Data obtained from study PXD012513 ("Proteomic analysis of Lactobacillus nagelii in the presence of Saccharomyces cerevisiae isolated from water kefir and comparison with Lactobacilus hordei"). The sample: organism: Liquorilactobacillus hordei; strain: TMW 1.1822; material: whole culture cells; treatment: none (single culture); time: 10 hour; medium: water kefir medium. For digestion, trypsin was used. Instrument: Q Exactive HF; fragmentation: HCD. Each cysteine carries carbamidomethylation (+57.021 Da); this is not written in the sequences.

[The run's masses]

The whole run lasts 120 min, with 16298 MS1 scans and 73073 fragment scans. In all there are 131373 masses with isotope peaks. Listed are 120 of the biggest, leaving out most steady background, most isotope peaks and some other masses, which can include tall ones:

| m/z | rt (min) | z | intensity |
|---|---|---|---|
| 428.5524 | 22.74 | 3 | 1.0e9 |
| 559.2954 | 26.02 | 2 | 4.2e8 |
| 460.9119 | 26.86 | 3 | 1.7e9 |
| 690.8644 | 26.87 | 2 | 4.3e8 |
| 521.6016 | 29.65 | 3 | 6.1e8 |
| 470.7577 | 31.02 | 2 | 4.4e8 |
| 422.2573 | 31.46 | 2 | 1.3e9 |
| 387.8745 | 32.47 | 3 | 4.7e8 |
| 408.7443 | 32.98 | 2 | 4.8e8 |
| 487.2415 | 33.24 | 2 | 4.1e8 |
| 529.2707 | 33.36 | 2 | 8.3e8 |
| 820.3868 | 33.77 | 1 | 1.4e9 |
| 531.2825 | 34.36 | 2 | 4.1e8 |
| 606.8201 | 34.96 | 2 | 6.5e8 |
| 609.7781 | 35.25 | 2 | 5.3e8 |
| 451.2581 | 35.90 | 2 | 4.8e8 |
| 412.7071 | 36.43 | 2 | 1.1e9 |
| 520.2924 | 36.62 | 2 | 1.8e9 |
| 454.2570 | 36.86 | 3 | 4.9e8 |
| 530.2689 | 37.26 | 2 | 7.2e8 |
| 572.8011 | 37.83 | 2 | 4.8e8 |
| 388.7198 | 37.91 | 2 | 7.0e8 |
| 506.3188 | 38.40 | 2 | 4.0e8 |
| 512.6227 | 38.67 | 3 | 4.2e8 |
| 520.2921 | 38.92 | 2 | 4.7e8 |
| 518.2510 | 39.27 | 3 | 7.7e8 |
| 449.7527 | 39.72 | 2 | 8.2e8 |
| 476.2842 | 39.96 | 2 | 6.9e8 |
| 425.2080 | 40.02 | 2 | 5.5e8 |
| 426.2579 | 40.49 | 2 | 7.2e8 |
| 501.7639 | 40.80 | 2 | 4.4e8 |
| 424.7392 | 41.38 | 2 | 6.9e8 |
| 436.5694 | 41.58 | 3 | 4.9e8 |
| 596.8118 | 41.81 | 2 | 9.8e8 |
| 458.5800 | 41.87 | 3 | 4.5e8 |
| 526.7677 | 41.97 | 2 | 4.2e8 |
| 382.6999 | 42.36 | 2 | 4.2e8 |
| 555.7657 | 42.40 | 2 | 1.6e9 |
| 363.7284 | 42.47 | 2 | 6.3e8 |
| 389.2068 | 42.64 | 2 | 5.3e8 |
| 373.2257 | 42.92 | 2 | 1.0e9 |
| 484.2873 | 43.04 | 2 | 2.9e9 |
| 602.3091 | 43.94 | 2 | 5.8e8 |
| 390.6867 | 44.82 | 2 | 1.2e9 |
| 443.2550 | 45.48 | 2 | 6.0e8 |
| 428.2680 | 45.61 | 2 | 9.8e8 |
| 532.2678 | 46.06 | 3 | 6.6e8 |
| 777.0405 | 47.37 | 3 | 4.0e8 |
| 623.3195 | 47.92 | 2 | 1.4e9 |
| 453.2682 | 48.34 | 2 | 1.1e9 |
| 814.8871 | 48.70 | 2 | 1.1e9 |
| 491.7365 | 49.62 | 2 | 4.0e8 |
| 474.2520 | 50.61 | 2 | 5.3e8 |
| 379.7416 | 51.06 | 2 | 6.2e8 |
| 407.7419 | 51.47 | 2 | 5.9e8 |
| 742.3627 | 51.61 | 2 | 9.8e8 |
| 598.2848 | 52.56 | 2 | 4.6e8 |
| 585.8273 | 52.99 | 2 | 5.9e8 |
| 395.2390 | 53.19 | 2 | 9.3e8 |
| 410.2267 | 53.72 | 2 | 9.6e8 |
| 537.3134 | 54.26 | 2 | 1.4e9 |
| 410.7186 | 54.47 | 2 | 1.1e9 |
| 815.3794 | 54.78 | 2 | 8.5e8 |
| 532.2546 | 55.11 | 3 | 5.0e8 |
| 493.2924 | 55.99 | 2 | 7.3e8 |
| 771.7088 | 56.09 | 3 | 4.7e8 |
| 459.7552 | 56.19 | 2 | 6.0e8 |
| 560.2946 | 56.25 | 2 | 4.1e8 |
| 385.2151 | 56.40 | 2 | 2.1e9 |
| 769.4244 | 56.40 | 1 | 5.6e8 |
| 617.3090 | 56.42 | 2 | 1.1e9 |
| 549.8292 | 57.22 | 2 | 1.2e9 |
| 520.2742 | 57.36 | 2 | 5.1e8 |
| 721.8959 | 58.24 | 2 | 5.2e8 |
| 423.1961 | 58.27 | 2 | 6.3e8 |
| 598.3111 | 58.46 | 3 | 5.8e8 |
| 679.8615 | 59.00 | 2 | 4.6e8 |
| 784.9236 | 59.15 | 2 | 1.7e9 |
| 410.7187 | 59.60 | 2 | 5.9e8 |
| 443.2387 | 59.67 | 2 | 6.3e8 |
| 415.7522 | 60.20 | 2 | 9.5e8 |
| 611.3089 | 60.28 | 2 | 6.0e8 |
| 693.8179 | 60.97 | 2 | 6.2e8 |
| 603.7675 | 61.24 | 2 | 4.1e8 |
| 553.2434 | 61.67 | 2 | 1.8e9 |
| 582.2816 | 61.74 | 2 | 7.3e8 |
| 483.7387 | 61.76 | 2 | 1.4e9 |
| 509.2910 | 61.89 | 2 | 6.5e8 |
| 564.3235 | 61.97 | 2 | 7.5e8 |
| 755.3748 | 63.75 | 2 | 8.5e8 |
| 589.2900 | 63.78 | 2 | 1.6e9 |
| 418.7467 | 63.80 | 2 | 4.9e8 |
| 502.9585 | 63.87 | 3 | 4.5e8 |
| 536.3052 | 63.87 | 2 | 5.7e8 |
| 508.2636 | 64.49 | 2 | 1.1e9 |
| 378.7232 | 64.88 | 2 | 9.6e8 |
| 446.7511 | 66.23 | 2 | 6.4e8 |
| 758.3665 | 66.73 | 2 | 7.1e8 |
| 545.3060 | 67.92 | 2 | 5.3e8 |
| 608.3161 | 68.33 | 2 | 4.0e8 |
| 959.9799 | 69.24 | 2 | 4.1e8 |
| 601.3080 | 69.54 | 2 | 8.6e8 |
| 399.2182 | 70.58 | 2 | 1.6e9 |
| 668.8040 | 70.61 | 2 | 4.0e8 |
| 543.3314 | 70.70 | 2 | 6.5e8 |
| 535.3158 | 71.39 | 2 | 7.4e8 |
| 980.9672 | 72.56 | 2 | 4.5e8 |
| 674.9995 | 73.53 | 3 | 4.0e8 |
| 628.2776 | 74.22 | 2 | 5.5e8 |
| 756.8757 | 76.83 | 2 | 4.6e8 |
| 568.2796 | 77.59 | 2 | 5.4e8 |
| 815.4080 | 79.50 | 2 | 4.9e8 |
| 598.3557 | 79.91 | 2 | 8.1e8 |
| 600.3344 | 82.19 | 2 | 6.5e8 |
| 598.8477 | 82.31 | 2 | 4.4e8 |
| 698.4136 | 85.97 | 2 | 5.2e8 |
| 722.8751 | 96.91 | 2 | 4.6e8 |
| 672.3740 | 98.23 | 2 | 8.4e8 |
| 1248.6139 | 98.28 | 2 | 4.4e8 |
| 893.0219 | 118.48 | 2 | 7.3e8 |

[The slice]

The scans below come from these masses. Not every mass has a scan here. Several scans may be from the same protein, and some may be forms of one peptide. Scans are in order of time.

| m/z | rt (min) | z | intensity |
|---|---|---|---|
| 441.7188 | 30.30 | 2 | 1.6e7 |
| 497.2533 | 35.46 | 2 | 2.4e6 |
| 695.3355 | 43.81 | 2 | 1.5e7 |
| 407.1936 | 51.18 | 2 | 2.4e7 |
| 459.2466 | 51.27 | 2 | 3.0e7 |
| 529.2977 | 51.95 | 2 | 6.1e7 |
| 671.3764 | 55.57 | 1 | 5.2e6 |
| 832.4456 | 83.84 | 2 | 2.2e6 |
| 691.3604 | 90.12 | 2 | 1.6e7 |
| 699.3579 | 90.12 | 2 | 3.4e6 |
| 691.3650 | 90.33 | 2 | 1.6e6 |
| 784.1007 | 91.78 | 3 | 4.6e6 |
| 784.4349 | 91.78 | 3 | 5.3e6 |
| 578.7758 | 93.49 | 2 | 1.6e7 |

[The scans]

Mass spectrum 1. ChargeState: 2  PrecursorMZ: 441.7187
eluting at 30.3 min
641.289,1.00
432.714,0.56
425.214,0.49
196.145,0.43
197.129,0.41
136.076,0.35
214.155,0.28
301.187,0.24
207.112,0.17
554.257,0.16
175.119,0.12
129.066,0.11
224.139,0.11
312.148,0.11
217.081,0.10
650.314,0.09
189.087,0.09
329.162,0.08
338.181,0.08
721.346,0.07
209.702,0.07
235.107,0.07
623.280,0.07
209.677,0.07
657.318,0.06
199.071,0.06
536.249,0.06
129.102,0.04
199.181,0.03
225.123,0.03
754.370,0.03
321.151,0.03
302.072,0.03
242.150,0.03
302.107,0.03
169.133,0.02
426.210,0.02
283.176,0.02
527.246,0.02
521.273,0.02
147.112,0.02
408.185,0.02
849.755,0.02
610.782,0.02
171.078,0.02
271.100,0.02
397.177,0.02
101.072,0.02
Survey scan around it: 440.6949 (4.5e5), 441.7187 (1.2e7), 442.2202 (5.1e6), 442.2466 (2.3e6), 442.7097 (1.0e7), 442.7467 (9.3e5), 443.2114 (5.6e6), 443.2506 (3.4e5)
Candidate peptides:
#1 QISESYR - 99%
Source protein: Isoleucine--tRNA ligase (ileS, A0A3Q8CCH4, Liquorilactobacillus hordei)
Assignments:
| m/z | ion |
|---|---|
| 175.119 | y1 |
| 338.181 | y2 |
| 425.214 | y3 |
| 554.257 | y4 |
| 641.289 | y5 |
| 321.151 | y5++ |
| 754.370 | y6 |
| 242.150 | b2 |
| 408.185 | y3-NH3 |
| 536.249 | y4-H2O |
| 623.280 | y5-H2O |
| 224.139 | b2-H2O |
| 225.123 | b2-NH3 |
| 527.246 | b5-H2O |
| 101.072 | a1 |
| 214.155 | a2 |
| 301.187 | a3 |
| 432.714 | parent-H2O++ |
| 189.087 | internal-SE-CO |
| 199.071 | internal-SE-H2O |
| 217.081 | internal-SE |
| 136.076 | imm. Y |

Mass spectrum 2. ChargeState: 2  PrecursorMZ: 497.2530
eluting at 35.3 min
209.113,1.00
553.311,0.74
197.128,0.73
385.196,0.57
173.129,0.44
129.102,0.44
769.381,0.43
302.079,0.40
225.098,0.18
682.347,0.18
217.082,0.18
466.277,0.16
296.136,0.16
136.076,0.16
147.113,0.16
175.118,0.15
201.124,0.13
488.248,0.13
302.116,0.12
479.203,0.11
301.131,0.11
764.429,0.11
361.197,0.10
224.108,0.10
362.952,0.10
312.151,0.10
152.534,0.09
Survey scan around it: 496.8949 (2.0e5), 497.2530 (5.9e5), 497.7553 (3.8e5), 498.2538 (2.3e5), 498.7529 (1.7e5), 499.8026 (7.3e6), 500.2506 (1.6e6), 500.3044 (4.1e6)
Candidate peptides:
#1 (-17.03)-QISESYRK - 99%
Source protein: Isoleucine--tRNA ligase (ileS, A0A3Q8CCH4, Liquorilactobacillus hordei)
Assignments:
| m/z | ion |
|---|---|
| 147.113 | y1 |
| 466.277 | y3 |
| 553.311 | y4 |
| 682.347 | y5 |
| 769.381 | y6 |
| 385.196 | y6++ |
| 312.151 | b3 |
| 129.102 | y1-H2O |
| 197.128 | a2 |
| 488.248 | parent-H2O++ |
| 173.129 | internal-IS-CO |
| 201.124 | internal-IS |
| 217.082 | internal-SE |
| 136.076 | imm. Y |

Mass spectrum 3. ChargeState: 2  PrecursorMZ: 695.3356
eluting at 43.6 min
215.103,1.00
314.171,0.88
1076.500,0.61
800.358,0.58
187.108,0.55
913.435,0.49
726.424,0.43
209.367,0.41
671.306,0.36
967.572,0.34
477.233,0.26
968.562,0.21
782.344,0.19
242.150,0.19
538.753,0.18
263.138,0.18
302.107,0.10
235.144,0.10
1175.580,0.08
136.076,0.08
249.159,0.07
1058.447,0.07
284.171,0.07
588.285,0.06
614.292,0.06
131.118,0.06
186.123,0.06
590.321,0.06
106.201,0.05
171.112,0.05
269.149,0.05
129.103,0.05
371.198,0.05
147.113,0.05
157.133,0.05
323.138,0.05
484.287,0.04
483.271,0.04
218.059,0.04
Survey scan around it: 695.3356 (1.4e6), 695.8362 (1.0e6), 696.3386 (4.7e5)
Candidate peptides:
#1 DVVYIEGENSHK - 99%
Source protein: Isoleucine--tRNA ligase (ileS, A0A3Q8CCH4, Liquorilactobacillus hordei)
Assignments:
| m/z | ion |
|---|---|
| 147.113 | y1 |
| 284.171 | y2 |
| 371.198 | y3 |
| 614.292 | y5 |
| 671.306 | y6 |
| 800.358 | y7 |
| 913.435 | y8 |
| 1076.500 | y9 |
| 538.753 | y9++ |
| 1175.580 | y10 |
| 588.285 | y10++ |
| 215.103 | b2 |
| 314.171 | b3 |
| 477.233 | b4 |
| 590.321 | b5 |
| 129.103 | y1-H2O |
| 782.344 | y7-H2O |
| 187.108 | a2 |
| 235.144 | internal-VY-CO |
| 263.138 | internal-VY |
| 136.076 | imm. Y |

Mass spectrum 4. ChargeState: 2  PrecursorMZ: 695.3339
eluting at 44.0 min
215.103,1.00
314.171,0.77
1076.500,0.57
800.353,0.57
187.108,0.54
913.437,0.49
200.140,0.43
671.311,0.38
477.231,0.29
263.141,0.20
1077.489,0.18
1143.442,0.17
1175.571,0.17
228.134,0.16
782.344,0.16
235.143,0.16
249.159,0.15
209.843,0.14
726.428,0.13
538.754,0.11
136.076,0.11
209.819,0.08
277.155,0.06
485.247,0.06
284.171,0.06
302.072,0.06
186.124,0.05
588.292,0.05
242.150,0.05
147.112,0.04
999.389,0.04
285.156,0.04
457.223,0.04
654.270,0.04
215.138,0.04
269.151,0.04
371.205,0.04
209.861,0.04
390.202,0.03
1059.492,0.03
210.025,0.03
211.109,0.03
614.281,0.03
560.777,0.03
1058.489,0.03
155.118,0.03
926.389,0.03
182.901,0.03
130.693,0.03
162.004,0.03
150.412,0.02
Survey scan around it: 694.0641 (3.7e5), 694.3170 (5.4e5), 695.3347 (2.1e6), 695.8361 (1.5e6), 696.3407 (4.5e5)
Same precursor as scan 3 and at about the same time. The peaks in common include that scan's y3, y6, y7, y8, y9, y9++, y10 and y10++.
Candidate peptides:
#1 DVVYIEGENSHK - 99%
Source protein: Isoleucine--tRNA ligase (ileS, A0A3Q8CCH4, Liquorilactobacillus hordei)
Assignments:
| m/z | ion |
|---|---|
| 147.112 | y1 |
| 284.171 | y2 |
| 371.205 | y3 |
| 485.247 | y4 |
| 671.311 | y6 |
| 800.353 | y7 |
| 913.437 | y8 |
| 457.223 | y8++ |
| 1076.500 | y9 |
| 538.754 | y9++ |
| 1175.571 | y10 |
| 588.292 | y10++ |
| 215.103 | b2 |
| 314.171 | b3 |
| 477.231 | b4 |
| 782.344 | y7-H2O |
| 1058.489 | y9-H2O |
| 187.108 | a2 |
| 235.143 | internal-VY-CO |
| 249.159 | internal-YI-CO |
| 263.141 | internal-VY |
| 277.155 | internal-YI |
| 136.076 | imm. Y |
| 1059.492 | y9-H2O 13C |

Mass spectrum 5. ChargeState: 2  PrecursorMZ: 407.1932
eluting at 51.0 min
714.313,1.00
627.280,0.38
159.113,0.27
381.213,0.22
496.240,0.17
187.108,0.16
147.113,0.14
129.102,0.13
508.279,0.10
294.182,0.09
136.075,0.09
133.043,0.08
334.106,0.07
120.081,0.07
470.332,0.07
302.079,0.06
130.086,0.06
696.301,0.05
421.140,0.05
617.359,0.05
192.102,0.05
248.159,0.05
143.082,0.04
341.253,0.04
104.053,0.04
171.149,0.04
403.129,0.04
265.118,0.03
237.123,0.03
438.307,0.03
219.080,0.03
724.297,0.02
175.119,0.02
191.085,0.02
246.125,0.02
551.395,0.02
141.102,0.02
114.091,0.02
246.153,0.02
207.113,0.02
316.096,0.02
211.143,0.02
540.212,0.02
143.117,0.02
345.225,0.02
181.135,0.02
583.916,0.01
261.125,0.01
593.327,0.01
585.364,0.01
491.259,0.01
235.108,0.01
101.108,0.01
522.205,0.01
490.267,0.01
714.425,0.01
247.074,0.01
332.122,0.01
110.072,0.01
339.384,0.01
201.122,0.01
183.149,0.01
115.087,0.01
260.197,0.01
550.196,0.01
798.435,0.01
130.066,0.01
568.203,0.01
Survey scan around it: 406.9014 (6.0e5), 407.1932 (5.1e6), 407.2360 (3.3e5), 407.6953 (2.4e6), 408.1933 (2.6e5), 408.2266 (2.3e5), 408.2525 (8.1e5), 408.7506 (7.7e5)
Candidate peptides:
#1 VSMDSFK - 99%
Source protein: Isoleucine--tRNA ligase (ileS, A0A3Q8CCH4, Liquorilactobacillus hordei)
Assignments:
| m/z | ion |
|---|---|
| 147.113 | y1 |
| 294.182 | y2 |
| 381.213 | y3 |
| 496.240 | y4 |
| 627.280 | y5 |
| 714.313 | y6 |
| 187.108 | b2 |
| 129.102 | y1-H2O |
| 130.086 | y1-NH3 |
| 696.301 | y6-H2O |
| 159.113 | a2 |
| 191.085 | internal-SM-CO |
| 207.113 | internal-SF-CO |
| 219.080 | internal-SM |
| 235.108 | internal-SF |
| 247.074 | internal-MD |
| 316.096 | internal-SMD-H2O |
| 334.106 | internal-SMD |
| 421.140 | internal-SMDS |
| 101.108 | imm. K |
| 104.053 | imm. M |
| 120.081 | imm. F |

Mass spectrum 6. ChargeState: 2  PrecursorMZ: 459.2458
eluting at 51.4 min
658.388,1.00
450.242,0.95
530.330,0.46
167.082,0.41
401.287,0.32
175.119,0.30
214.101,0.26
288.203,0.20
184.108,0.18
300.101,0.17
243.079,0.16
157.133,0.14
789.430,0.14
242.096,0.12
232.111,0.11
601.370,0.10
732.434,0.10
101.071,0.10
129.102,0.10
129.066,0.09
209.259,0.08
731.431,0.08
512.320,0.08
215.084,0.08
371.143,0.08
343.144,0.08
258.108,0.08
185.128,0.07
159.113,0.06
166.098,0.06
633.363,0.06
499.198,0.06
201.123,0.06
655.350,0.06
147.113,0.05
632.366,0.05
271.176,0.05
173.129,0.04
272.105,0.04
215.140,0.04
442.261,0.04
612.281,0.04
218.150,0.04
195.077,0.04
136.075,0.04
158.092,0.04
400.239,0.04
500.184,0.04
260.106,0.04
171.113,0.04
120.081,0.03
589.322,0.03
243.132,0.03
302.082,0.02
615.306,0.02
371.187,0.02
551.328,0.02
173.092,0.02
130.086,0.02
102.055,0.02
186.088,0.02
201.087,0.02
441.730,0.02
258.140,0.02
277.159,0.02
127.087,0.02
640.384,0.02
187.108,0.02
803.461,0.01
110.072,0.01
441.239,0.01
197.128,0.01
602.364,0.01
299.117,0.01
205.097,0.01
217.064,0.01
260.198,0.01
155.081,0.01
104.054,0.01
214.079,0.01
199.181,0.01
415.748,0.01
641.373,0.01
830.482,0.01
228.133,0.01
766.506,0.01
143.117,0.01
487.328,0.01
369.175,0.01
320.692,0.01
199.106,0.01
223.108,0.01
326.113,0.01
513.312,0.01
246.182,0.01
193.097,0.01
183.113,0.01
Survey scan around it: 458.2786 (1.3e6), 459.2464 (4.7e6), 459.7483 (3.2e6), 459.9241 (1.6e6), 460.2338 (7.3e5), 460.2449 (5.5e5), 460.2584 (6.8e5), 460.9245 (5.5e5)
Candidate peptides:
#1 QMGAEIIR - 99%
Source protein: Isoleucine--tRNA ligase (ileS, A0A3Q8CCH4, Liquorilactobacillus hordei)
Assignments:
| m/z | ion |
|---|---|
| 175.119 | y1 |
| 288.203 | y2 |
| 401.287 | y3 |
| 530.330 | y4 |
| 601.370 | y5 |
| 658.388 | y6 |
| 789.430 | y7 |
| 260.106 | b2 |
| 158.092 | y1-NH3 |
| 271.176 | y2-NH3 |
| 512.320 | y4-H2O |
| 640.384 | y6-H2O |
| 320.692 | y6-H2O++ |
| 242.096 | b2-H2O |
| 243.079 | b2-NH3 |
| 299.117 | b3-H2O |
| 300.101 | b3-NH3 |
| 371.143 | b4-NH3 |
| 499.198 | b5-H2O |
| 500.184 | b5-NH3 |
| 612.281 | b6-H2O |
| 101.071 | a1 |
| 232.111 | a2 |
| 450.242 | parent-H2O++ |
| 129.066 | internal-GA |
| 173.092 | internal-AE-CO |
| 201.087 | internal-AE |
| 215.140 | internal-EI-CO |
| 243.132 | internal-EI |
| 258.108 | internal-GAE |
| 102.055 | imm. E |
| 104.054 | imm. M |

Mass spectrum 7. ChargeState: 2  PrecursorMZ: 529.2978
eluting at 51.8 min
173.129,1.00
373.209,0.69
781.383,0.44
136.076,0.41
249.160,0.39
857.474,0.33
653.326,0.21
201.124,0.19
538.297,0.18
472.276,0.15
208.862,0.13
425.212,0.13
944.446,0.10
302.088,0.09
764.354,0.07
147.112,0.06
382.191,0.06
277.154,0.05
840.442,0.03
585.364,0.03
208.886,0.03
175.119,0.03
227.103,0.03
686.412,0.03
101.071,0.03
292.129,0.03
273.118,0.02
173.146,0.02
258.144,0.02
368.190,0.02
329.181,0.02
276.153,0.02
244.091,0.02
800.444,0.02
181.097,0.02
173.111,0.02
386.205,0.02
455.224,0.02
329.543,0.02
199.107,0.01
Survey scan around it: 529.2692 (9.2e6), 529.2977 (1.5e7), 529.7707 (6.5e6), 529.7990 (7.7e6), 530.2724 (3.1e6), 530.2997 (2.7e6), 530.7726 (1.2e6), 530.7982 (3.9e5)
Candidate peptides:
#1 SLGNTIVPEK - 99%
Source protein: Isoleucine--tRNA ligase (ileS, A0A3Q8CCH4, Liquorilactobacillus hordei)
Assignments:
| m/z | ion |
|---|---|
| 147.112 | y1 |
| 276.153 | y2 |
| 373.209 | y3 |
| 472.276 | y4 |
| 585.364 | y5 |
| 686.412 | y6 |
| 800.444 | y7 |
| 857.474 | y8 |
| 201.124 | b2 |
| 258.144 | b3 |
| 840.442 | y8-NH3 |
| 455.224 | b5-H2O |
| 173.129 | a2 |
| 199.107 | internal-PE-CO |
| 227.103 | internal-PE |
| 273.118 | internal-GNT |
| 329.181 | internal-NTI |
| 386.205 | internal-LGNT |

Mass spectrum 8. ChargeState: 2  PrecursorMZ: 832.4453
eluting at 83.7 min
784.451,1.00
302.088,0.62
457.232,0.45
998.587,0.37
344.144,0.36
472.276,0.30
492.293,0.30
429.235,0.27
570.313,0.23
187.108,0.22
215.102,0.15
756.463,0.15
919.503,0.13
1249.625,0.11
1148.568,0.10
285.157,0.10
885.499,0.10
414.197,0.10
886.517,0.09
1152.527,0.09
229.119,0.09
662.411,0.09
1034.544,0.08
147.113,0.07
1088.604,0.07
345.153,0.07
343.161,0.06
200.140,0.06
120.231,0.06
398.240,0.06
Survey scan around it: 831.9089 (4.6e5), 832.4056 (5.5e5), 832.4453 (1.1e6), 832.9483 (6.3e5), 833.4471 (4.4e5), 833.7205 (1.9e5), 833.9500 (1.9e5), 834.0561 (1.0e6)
Candidate peptides: no confident match
Some peaks fit a peptide that may have been co-isolated: DVAGATDNGAEAVGLFR [z=2] - b2 215.102, b4 343.161, b5 414.197, y4 492.293, y9 919.503, y11 1148.568, y12 1249.625

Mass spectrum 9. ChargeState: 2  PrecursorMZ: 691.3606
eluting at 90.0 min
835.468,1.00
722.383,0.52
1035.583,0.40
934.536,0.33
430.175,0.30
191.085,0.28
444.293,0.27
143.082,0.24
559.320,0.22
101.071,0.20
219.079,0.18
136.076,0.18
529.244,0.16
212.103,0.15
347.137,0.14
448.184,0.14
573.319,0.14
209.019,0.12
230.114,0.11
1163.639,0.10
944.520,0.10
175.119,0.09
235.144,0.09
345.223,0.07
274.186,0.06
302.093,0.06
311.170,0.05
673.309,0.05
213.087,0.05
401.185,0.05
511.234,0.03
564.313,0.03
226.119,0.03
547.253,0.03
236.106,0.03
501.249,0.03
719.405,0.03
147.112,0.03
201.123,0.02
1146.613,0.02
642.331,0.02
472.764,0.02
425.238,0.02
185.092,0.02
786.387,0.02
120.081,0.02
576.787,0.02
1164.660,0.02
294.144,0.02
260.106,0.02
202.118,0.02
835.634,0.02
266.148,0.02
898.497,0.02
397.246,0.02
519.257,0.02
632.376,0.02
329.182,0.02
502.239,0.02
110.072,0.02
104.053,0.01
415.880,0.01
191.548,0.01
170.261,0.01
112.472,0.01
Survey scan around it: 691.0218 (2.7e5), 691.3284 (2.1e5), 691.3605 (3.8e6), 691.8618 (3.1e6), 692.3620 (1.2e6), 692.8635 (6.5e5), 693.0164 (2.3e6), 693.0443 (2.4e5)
Candidate peptides:
#1 SMQTVLYDVAVR - 99%
Source protein: Isoleucine--tRNA ligase (ileS, A0A3Q8CCH4, Liquorilactobacillus hordei)
Assignments:
| m/z | ion |
|---|---|
| 175.119 | y1 |
| 274.186 | y2 |
| 345.223 | y3 |
| 444.293 | y4 |
| 559.320 | y5 |
| 722.383 | y6 |
| 835.468 | y7 |
| 934.536 | y8 |
| 1035.583 | y9 |
| 1163.639 | y10 |
| 219.079 | b2 |
| 347.137 | b3 |
| 448.184 | b4 |
| 547.253 | b5 |
| 1146.613 | y10-NH3 |
| 573.319 | y10-H2O++ |
| 430.175 | b4-H2O |
| 529.244 | b5-H2O |
| 642.331 | b6-H2O |
| 191.085 | a2 |
| 519.257 | a5 |
| 201.123 | internal-TV |
| 202.118 | internal-QT-CO |
| 212.103 | internal-QT-H2O |
| 230.114 | internal-QT |
| 260.106 | internal-MQ |
| 311.170 | internal-QTV-H2O |
| 329.182 | internal-QTV |
| 101.071 | imm. Q |
| 104.053 | imm. M |
| 136.076 | imm. Y |

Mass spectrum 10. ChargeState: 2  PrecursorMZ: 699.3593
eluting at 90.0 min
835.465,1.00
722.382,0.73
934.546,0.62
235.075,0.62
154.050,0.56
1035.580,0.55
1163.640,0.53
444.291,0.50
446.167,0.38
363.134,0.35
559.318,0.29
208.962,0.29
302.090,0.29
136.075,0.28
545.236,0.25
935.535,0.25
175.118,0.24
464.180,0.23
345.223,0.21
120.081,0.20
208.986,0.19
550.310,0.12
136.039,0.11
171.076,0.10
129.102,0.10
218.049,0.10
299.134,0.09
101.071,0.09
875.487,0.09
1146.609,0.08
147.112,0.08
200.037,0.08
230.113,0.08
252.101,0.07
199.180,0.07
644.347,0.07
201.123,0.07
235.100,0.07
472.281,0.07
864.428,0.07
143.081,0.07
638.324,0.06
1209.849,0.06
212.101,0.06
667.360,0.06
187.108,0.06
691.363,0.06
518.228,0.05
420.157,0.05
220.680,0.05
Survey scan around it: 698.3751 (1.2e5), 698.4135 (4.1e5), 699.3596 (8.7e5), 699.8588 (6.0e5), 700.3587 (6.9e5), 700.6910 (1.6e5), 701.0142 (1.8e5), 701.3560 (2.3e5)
Against scan 9, this peptide measures about 16.00 Da heavier. Recurring here: scan 9's y1, y3, y4, y5, y6, y7, y9 and y10. Moved by the same mass: that scan's b2 to 235.075, b3 to 363.134, b4 to 464.180.
Candidate peptides:
#1 SM(+15.99)QTVLYDVAVR - 99%
Source protein: Isoleucine--tRNA ligase (ileS, A0A3Q8CCH4, Liquorilactobacillus hordei)
Assignments:
| m/z | ion |
|---|---|
| 175.118 | y1 |
| 345.223 | y3 |
| 444.291 | y4 |
| 559.318 | y5 |
| 722.382 | y6 |
| 835.465 | y7 |
| 1035.580 | y9 |
| 1163.640 | y10 |
| 235.075 | b2 |
| 363.134 | b3 |
| 464.180 | b4 |
| 1146.609 | y10-NH3 |
| 171.076 | b2-CH4SO |
| 299.134 | b3-CH4SO |
| 446.167 | b4-H2O |
| 545.236 | b5-H2O |
| 667.360 | parent-CH4SO++ |
| 201.123 | internal-TV |
| 212.101 | internal-QT-H2O |
| 230.113 | internal-QT |
| 101.071 | imm. Q |
| 136.075 | imm. Y |

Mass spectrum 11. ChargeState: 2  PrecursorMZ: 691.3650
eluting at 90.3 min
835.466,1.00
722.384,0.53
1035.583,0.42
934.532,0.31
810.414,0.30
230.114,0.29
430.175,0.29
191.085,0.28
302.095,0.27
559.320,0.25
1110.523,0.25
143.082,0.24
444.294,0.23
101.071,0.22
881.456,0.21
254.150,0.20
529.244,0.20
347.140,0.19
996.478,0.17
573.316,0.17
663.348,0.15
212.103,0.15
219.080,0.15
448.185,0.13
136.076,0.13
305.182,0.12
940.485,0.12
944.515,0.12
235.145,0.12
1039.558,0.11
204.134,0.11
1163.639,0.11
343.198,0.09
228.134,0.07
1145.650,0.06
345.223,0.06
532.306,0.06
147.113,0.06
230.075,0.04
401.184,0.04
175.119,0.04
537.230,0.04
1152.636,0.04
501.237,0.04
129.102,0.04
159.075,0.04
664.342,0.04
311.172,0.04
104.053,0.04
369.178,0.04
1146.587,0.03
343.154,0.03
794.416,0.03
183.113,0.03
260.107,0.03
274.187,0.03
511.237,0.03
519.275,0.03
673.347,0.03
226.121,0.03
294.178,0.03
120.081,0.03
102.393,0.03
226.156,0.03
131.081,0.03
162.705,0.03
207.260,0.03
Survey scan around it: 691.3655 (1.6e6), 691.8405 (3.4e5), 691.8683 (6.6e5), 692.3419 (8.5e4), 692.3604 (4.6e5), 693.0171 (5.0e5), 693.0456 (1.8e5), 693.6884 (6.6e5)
The same precursor as scan 9 and at about the same time. Recurring here: that scan's y3, y4, y5, y6, y7, y8, y9 and y10.
Candidate peptides:
#1 SMQTVLYDVAVR - 90%
Source protein: Isoleucine--tRNA ligase (ileS, A0A3Q8CCH4, Liquorilactobacillus hordei)
Assignments:
| m/z | ion |
|---|---|
| 175.119 | y1 |
| 274.187 | y2 |
| 345.223 | y3 |
| 444.294 | y4 |
| 559.320 | y5 |
| 722.384 | y6 |
| 835.466 | y7 |
| 934.532 | y8 |
| 1035.583 | y9 |
| 1163.639 | y10 |
| 219.080 | b2 |
| 347.140 | b3 |
| 448.185 | b4 |
| 573.316 | y10-H2O++ |
| 430.175 | b4-H2O |
| 529.244 | b5-H2O |
| 191.085 | a2 |
| 212.103 | internal-QT-H2O |
| 230.114 | internal-QT |
| 260.107 | internal-MQ |
| 101.071 | imm. Q |
| 104.053 | imm. M |
| 136.076 | imm. Y |
Probable co-eluting peptide: GTLNDAFMNLTGK [z=2] - y1 147.113, b2 159.075, y2 204.134, y3 305.182, y5 532.306, y6 663.348, y7 810.414, y8 881.456, y9 996.478, y10 1110.523

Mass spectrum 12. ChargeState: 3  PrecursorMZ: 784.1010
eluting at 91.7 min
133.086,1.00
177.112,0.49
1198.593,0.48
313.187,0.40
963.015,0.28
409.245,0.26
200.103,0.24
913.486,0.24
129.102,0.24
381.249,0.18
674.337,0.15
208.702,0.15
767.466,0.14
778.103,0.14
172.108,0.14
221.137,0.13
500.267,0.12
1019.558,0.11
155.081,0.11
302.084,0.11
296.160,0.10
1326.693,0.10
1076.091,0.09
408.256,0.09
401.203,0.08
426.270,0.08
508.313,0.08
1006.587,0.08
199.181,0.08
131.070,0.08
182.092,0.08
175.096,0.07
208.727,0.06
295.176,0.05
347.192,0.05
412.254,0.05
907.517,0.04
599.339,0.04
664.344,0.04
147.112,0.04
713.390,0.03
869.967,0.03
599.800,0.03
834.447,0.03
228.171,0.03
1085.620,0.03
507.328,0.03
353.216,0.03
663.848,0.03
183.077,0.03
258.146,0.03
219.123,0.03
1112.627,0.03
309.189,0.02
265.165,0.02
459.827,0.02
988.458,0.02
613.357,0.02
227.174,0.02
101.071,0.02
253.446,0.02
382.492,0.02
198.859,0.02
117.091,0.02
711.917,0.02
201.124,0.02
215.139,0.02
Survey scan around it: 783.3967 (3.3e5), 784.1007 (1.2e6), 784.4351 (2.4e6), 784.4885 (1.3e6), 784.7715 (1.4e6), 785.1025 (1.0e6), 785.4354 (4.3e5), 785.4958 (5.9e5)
Candidate peptides:
#1 QALIVSALEVKPLENAPTEAEK - 99%
Source protein: Isoleucine--tRNA ligase (ileS, A0A3Q8CCH4, Liquorilactobacillus hordei)
Assignments:
| m/z | ion |
|---|---|
| 147.112 | y1 |
| 347.192 | y3 |
| 674.337 | y6 |
| 988.458 | y9 |
| 1198.593 | y11 |
| 599.800 | y11++ |
| 1326.693 | y12 |
| 663.848 | y12++ |
| 713.390 | y13++ |
| 834.447 | y15++ |
| 869.967 | y16++ |
| 913.486 | y17++ |
| 963.015 | y18++ |
| 1019.558 | y19++ |
| 1076.091 | y20++ |
| 200.103 | b2 |
| 313.187 | b3 |
| 426.270 | b4 |
| 129.102 | y1-H2O |
| 258.146 | y2-H2O |
| 182.092 | b2-H2O |
| 183.077 | b2-NH3 |
| 295.176 | b3-H2O |
| 296.160 | b3-NH3 |
| 408.256 | b4-H2O |
| 409.245 | b4-NH3 |
| 507.328 | b5-H2O |
| 508.313 | b5-NH3 |
| 907.517 | b9-H2O |
| 1006.587 | b10-H2O |
| 101.071 | a1 |
| 172.108 | a2 |
| 778.103 | parent-H2O+++ |
| 199.181 | internal-LI-CO |
| 227.174 | internal-LI |
| 228.171 | internal-VK |
| 401.203 | internal-SALE |
| 664.344 | y12++ 13C |

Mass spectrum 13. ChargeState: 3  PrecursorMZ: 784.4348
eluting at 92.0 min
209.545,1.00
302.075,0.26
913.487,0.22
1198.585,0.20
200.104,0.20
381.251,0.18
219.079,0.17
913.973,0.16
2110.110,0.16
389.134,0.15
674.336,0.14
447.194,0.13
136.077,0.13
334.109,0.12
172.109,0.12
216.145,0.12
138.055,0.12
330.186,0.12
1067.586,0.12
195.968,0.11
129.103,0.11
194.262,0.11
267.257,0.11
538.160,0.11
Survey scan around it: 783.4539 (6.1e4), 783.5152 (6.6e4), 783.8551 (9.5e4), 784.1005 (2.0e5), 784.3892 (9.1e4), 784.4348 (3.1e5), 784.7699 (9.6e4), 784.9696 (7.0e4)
Candidate peptides:
#1 QALIVSALEVKPLENAPTEAEK picked at isotope +1 - 60%
Source protein: Isoleucine--tRNA ligase (ileS, A0A3Q8CCH4, Liquorilactobacillus hordei), if the peptide is right
Assignments:
| m/z | ion |
|---|---|
| 674.336 | y6 |
| 1198.585 | y11 |
| 913.487 | y17++ |
| 200.104 | b2 |
| 129.103 | y1-H2O |
| 1067.586 | y20-NH3++ |
| 172.109 | a2 |

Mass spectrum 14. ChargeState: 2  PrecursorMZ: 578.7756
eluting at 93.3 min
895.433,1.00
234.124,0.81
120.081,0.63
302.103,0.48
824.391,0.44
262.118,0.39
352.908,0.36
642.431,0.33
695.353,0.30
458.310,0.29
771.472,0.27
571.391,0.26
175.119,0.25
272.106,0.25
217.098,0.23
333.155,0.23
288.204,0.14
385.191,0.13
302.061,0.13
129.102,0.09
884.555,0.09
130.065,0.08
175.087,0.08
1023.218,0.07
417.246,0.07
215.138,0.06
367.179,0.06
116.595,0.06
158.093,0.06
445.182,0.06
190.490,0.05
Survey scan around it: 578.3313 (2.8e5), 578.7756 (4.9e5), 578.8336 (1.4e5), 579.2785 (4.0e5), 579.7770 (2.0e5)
Candidate peptides:
#1 NFAEFMEIR - 99%
Source protein: Isoleucine--tRNA ligase (ileS, A0A3Q8CCH4, Liquorilactobacillus hordei)
Assignments:
| m/z | ion |
|---|---|
| 175.119 | y1 |
| 288.204 | y2 |
| 417.246 | y3 |
| 695.353 | y5 |
| 824.391 | y6 |
| 895.433 | y7 |
| 262.118 | b2 |
| 333.155 | b3 |
| 158.093 | y1-NH3 |
| 234.124 | a2 |
| 120.081 | imm. F |

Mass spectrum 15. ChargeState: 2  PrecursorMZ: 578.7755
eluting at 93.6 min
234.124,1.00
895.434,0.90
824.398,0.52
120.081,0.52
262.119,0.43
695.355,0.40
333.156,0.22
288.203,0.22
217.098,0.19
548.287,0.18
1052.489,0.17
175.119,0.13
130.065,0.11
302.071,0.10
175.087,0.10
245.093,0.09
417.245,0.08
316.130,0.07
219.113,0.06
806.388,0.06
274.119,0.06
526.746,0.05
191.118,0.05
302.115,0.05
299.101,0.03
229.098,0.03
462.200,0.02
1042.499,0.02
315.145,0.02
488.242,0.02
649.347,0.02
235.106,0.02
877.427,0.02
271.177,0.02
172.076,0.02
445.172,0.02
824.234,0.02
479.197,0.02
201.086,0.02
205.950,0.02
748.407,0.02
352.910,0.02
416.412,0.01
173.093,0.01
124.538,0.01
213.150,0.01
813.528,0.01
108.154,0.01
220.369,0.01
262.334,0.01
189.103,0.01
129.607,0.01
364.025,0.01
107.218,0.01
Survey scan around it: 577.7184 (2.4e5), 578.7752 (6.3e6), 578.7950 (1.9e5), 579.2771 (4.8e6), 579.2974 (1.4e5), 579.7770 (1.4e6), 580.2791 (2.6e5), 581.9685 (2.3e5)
The same precursor as scan 14 and at about the same time. The peaks in common include that scan's b2, b3, y1, y2, y3, y5, y6 and y7.
Candidate peptides:
#1 NFAEFMEIR - 99%
Source protein: Isoleucine--tRNA ligase (ileS, A0A3Q8CCH4, Liquorilactobacillus hordei)
Assignments:
| m/z | ion |
|---|---|
| 175.119 | y1 |
| 288.203 | y2 |
| 417.245 | y3 |
| 548.287 | y4 |
| 695.355 | y5 |
| 824.398 | y6 |
| 895.434 | y7 |
| 1042.499 | y8 |
| 262.119 | b2 |
| 333.156 | b3 |
| 462.200 | b4 |
| 271.177 | y2-NH3 |
| 806.388 | y6-H2O |
| 877.427 | y7-H2O |
| 245.093 | b2-NH3 |
| 315.145 | b3-H2O |
| 316.130 | b3-NH3 |
| 445.172 | b4-NH3 |
| 234.124 | a2 |
| 173.093 | internal-AE-CO |
| 191.118 | internal-FA-CO |
| 201.086 | internal-AE |
| 219.113 | internal-FA |
| 479.197 | internal-AEFM |
| 120.081 | imm. F |

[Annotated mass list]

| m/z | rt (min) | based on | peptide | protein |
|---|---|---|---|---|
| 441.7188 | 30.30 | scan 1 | QISESYR | ileS |
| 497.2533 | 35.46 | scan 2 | (-17.03)-QISESYRK | ileS |
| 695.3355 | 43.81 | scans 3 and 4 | DVVYIEGENSHK | ileS |
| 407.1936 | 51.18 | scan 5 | VSMDSFK | ileS |
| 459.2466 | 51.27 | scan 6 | QMGAEIIR | ileS |
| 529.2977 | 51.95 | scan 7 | SLGNTIVPEK | ileS |
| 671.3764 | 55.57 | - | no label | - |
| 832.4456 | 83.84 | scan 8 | no label | - |
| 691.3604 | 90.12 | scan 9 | SMQTVLYDVAVR | ileS |
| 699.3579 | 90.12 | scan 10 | SM(+15.99)QTVLYDVAVR | ileS |
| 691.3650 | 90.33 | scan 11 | SMQTVLYDVAVR | ileS |
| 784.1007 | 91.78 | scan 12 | QALIVSALEVKPLENAPTEAEK | ileS |
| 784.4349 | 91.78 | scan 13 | QALIVSALEVKPLENAPTEAEK picked at isotope +1 (uncertain) | ileS, if the peptide is right |
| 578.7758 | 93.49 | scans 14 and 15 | NFAEFMEIR | ileS |

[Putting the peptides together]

- Scans 1, 2, 3, 4, 5, 6, 7, 9, 10, 11, 12, 14 and 15: 9 peptides of Isoleucine--tRNA ligase (ileS, A0A3Q8CCH4, Liquorilactobacillus hordei). These scans cover residues 601-610, 614-621, 635-649, 728-739, 742-753, 800-808 and 853-874 of its 932 residues. Scan 13 may belong here too.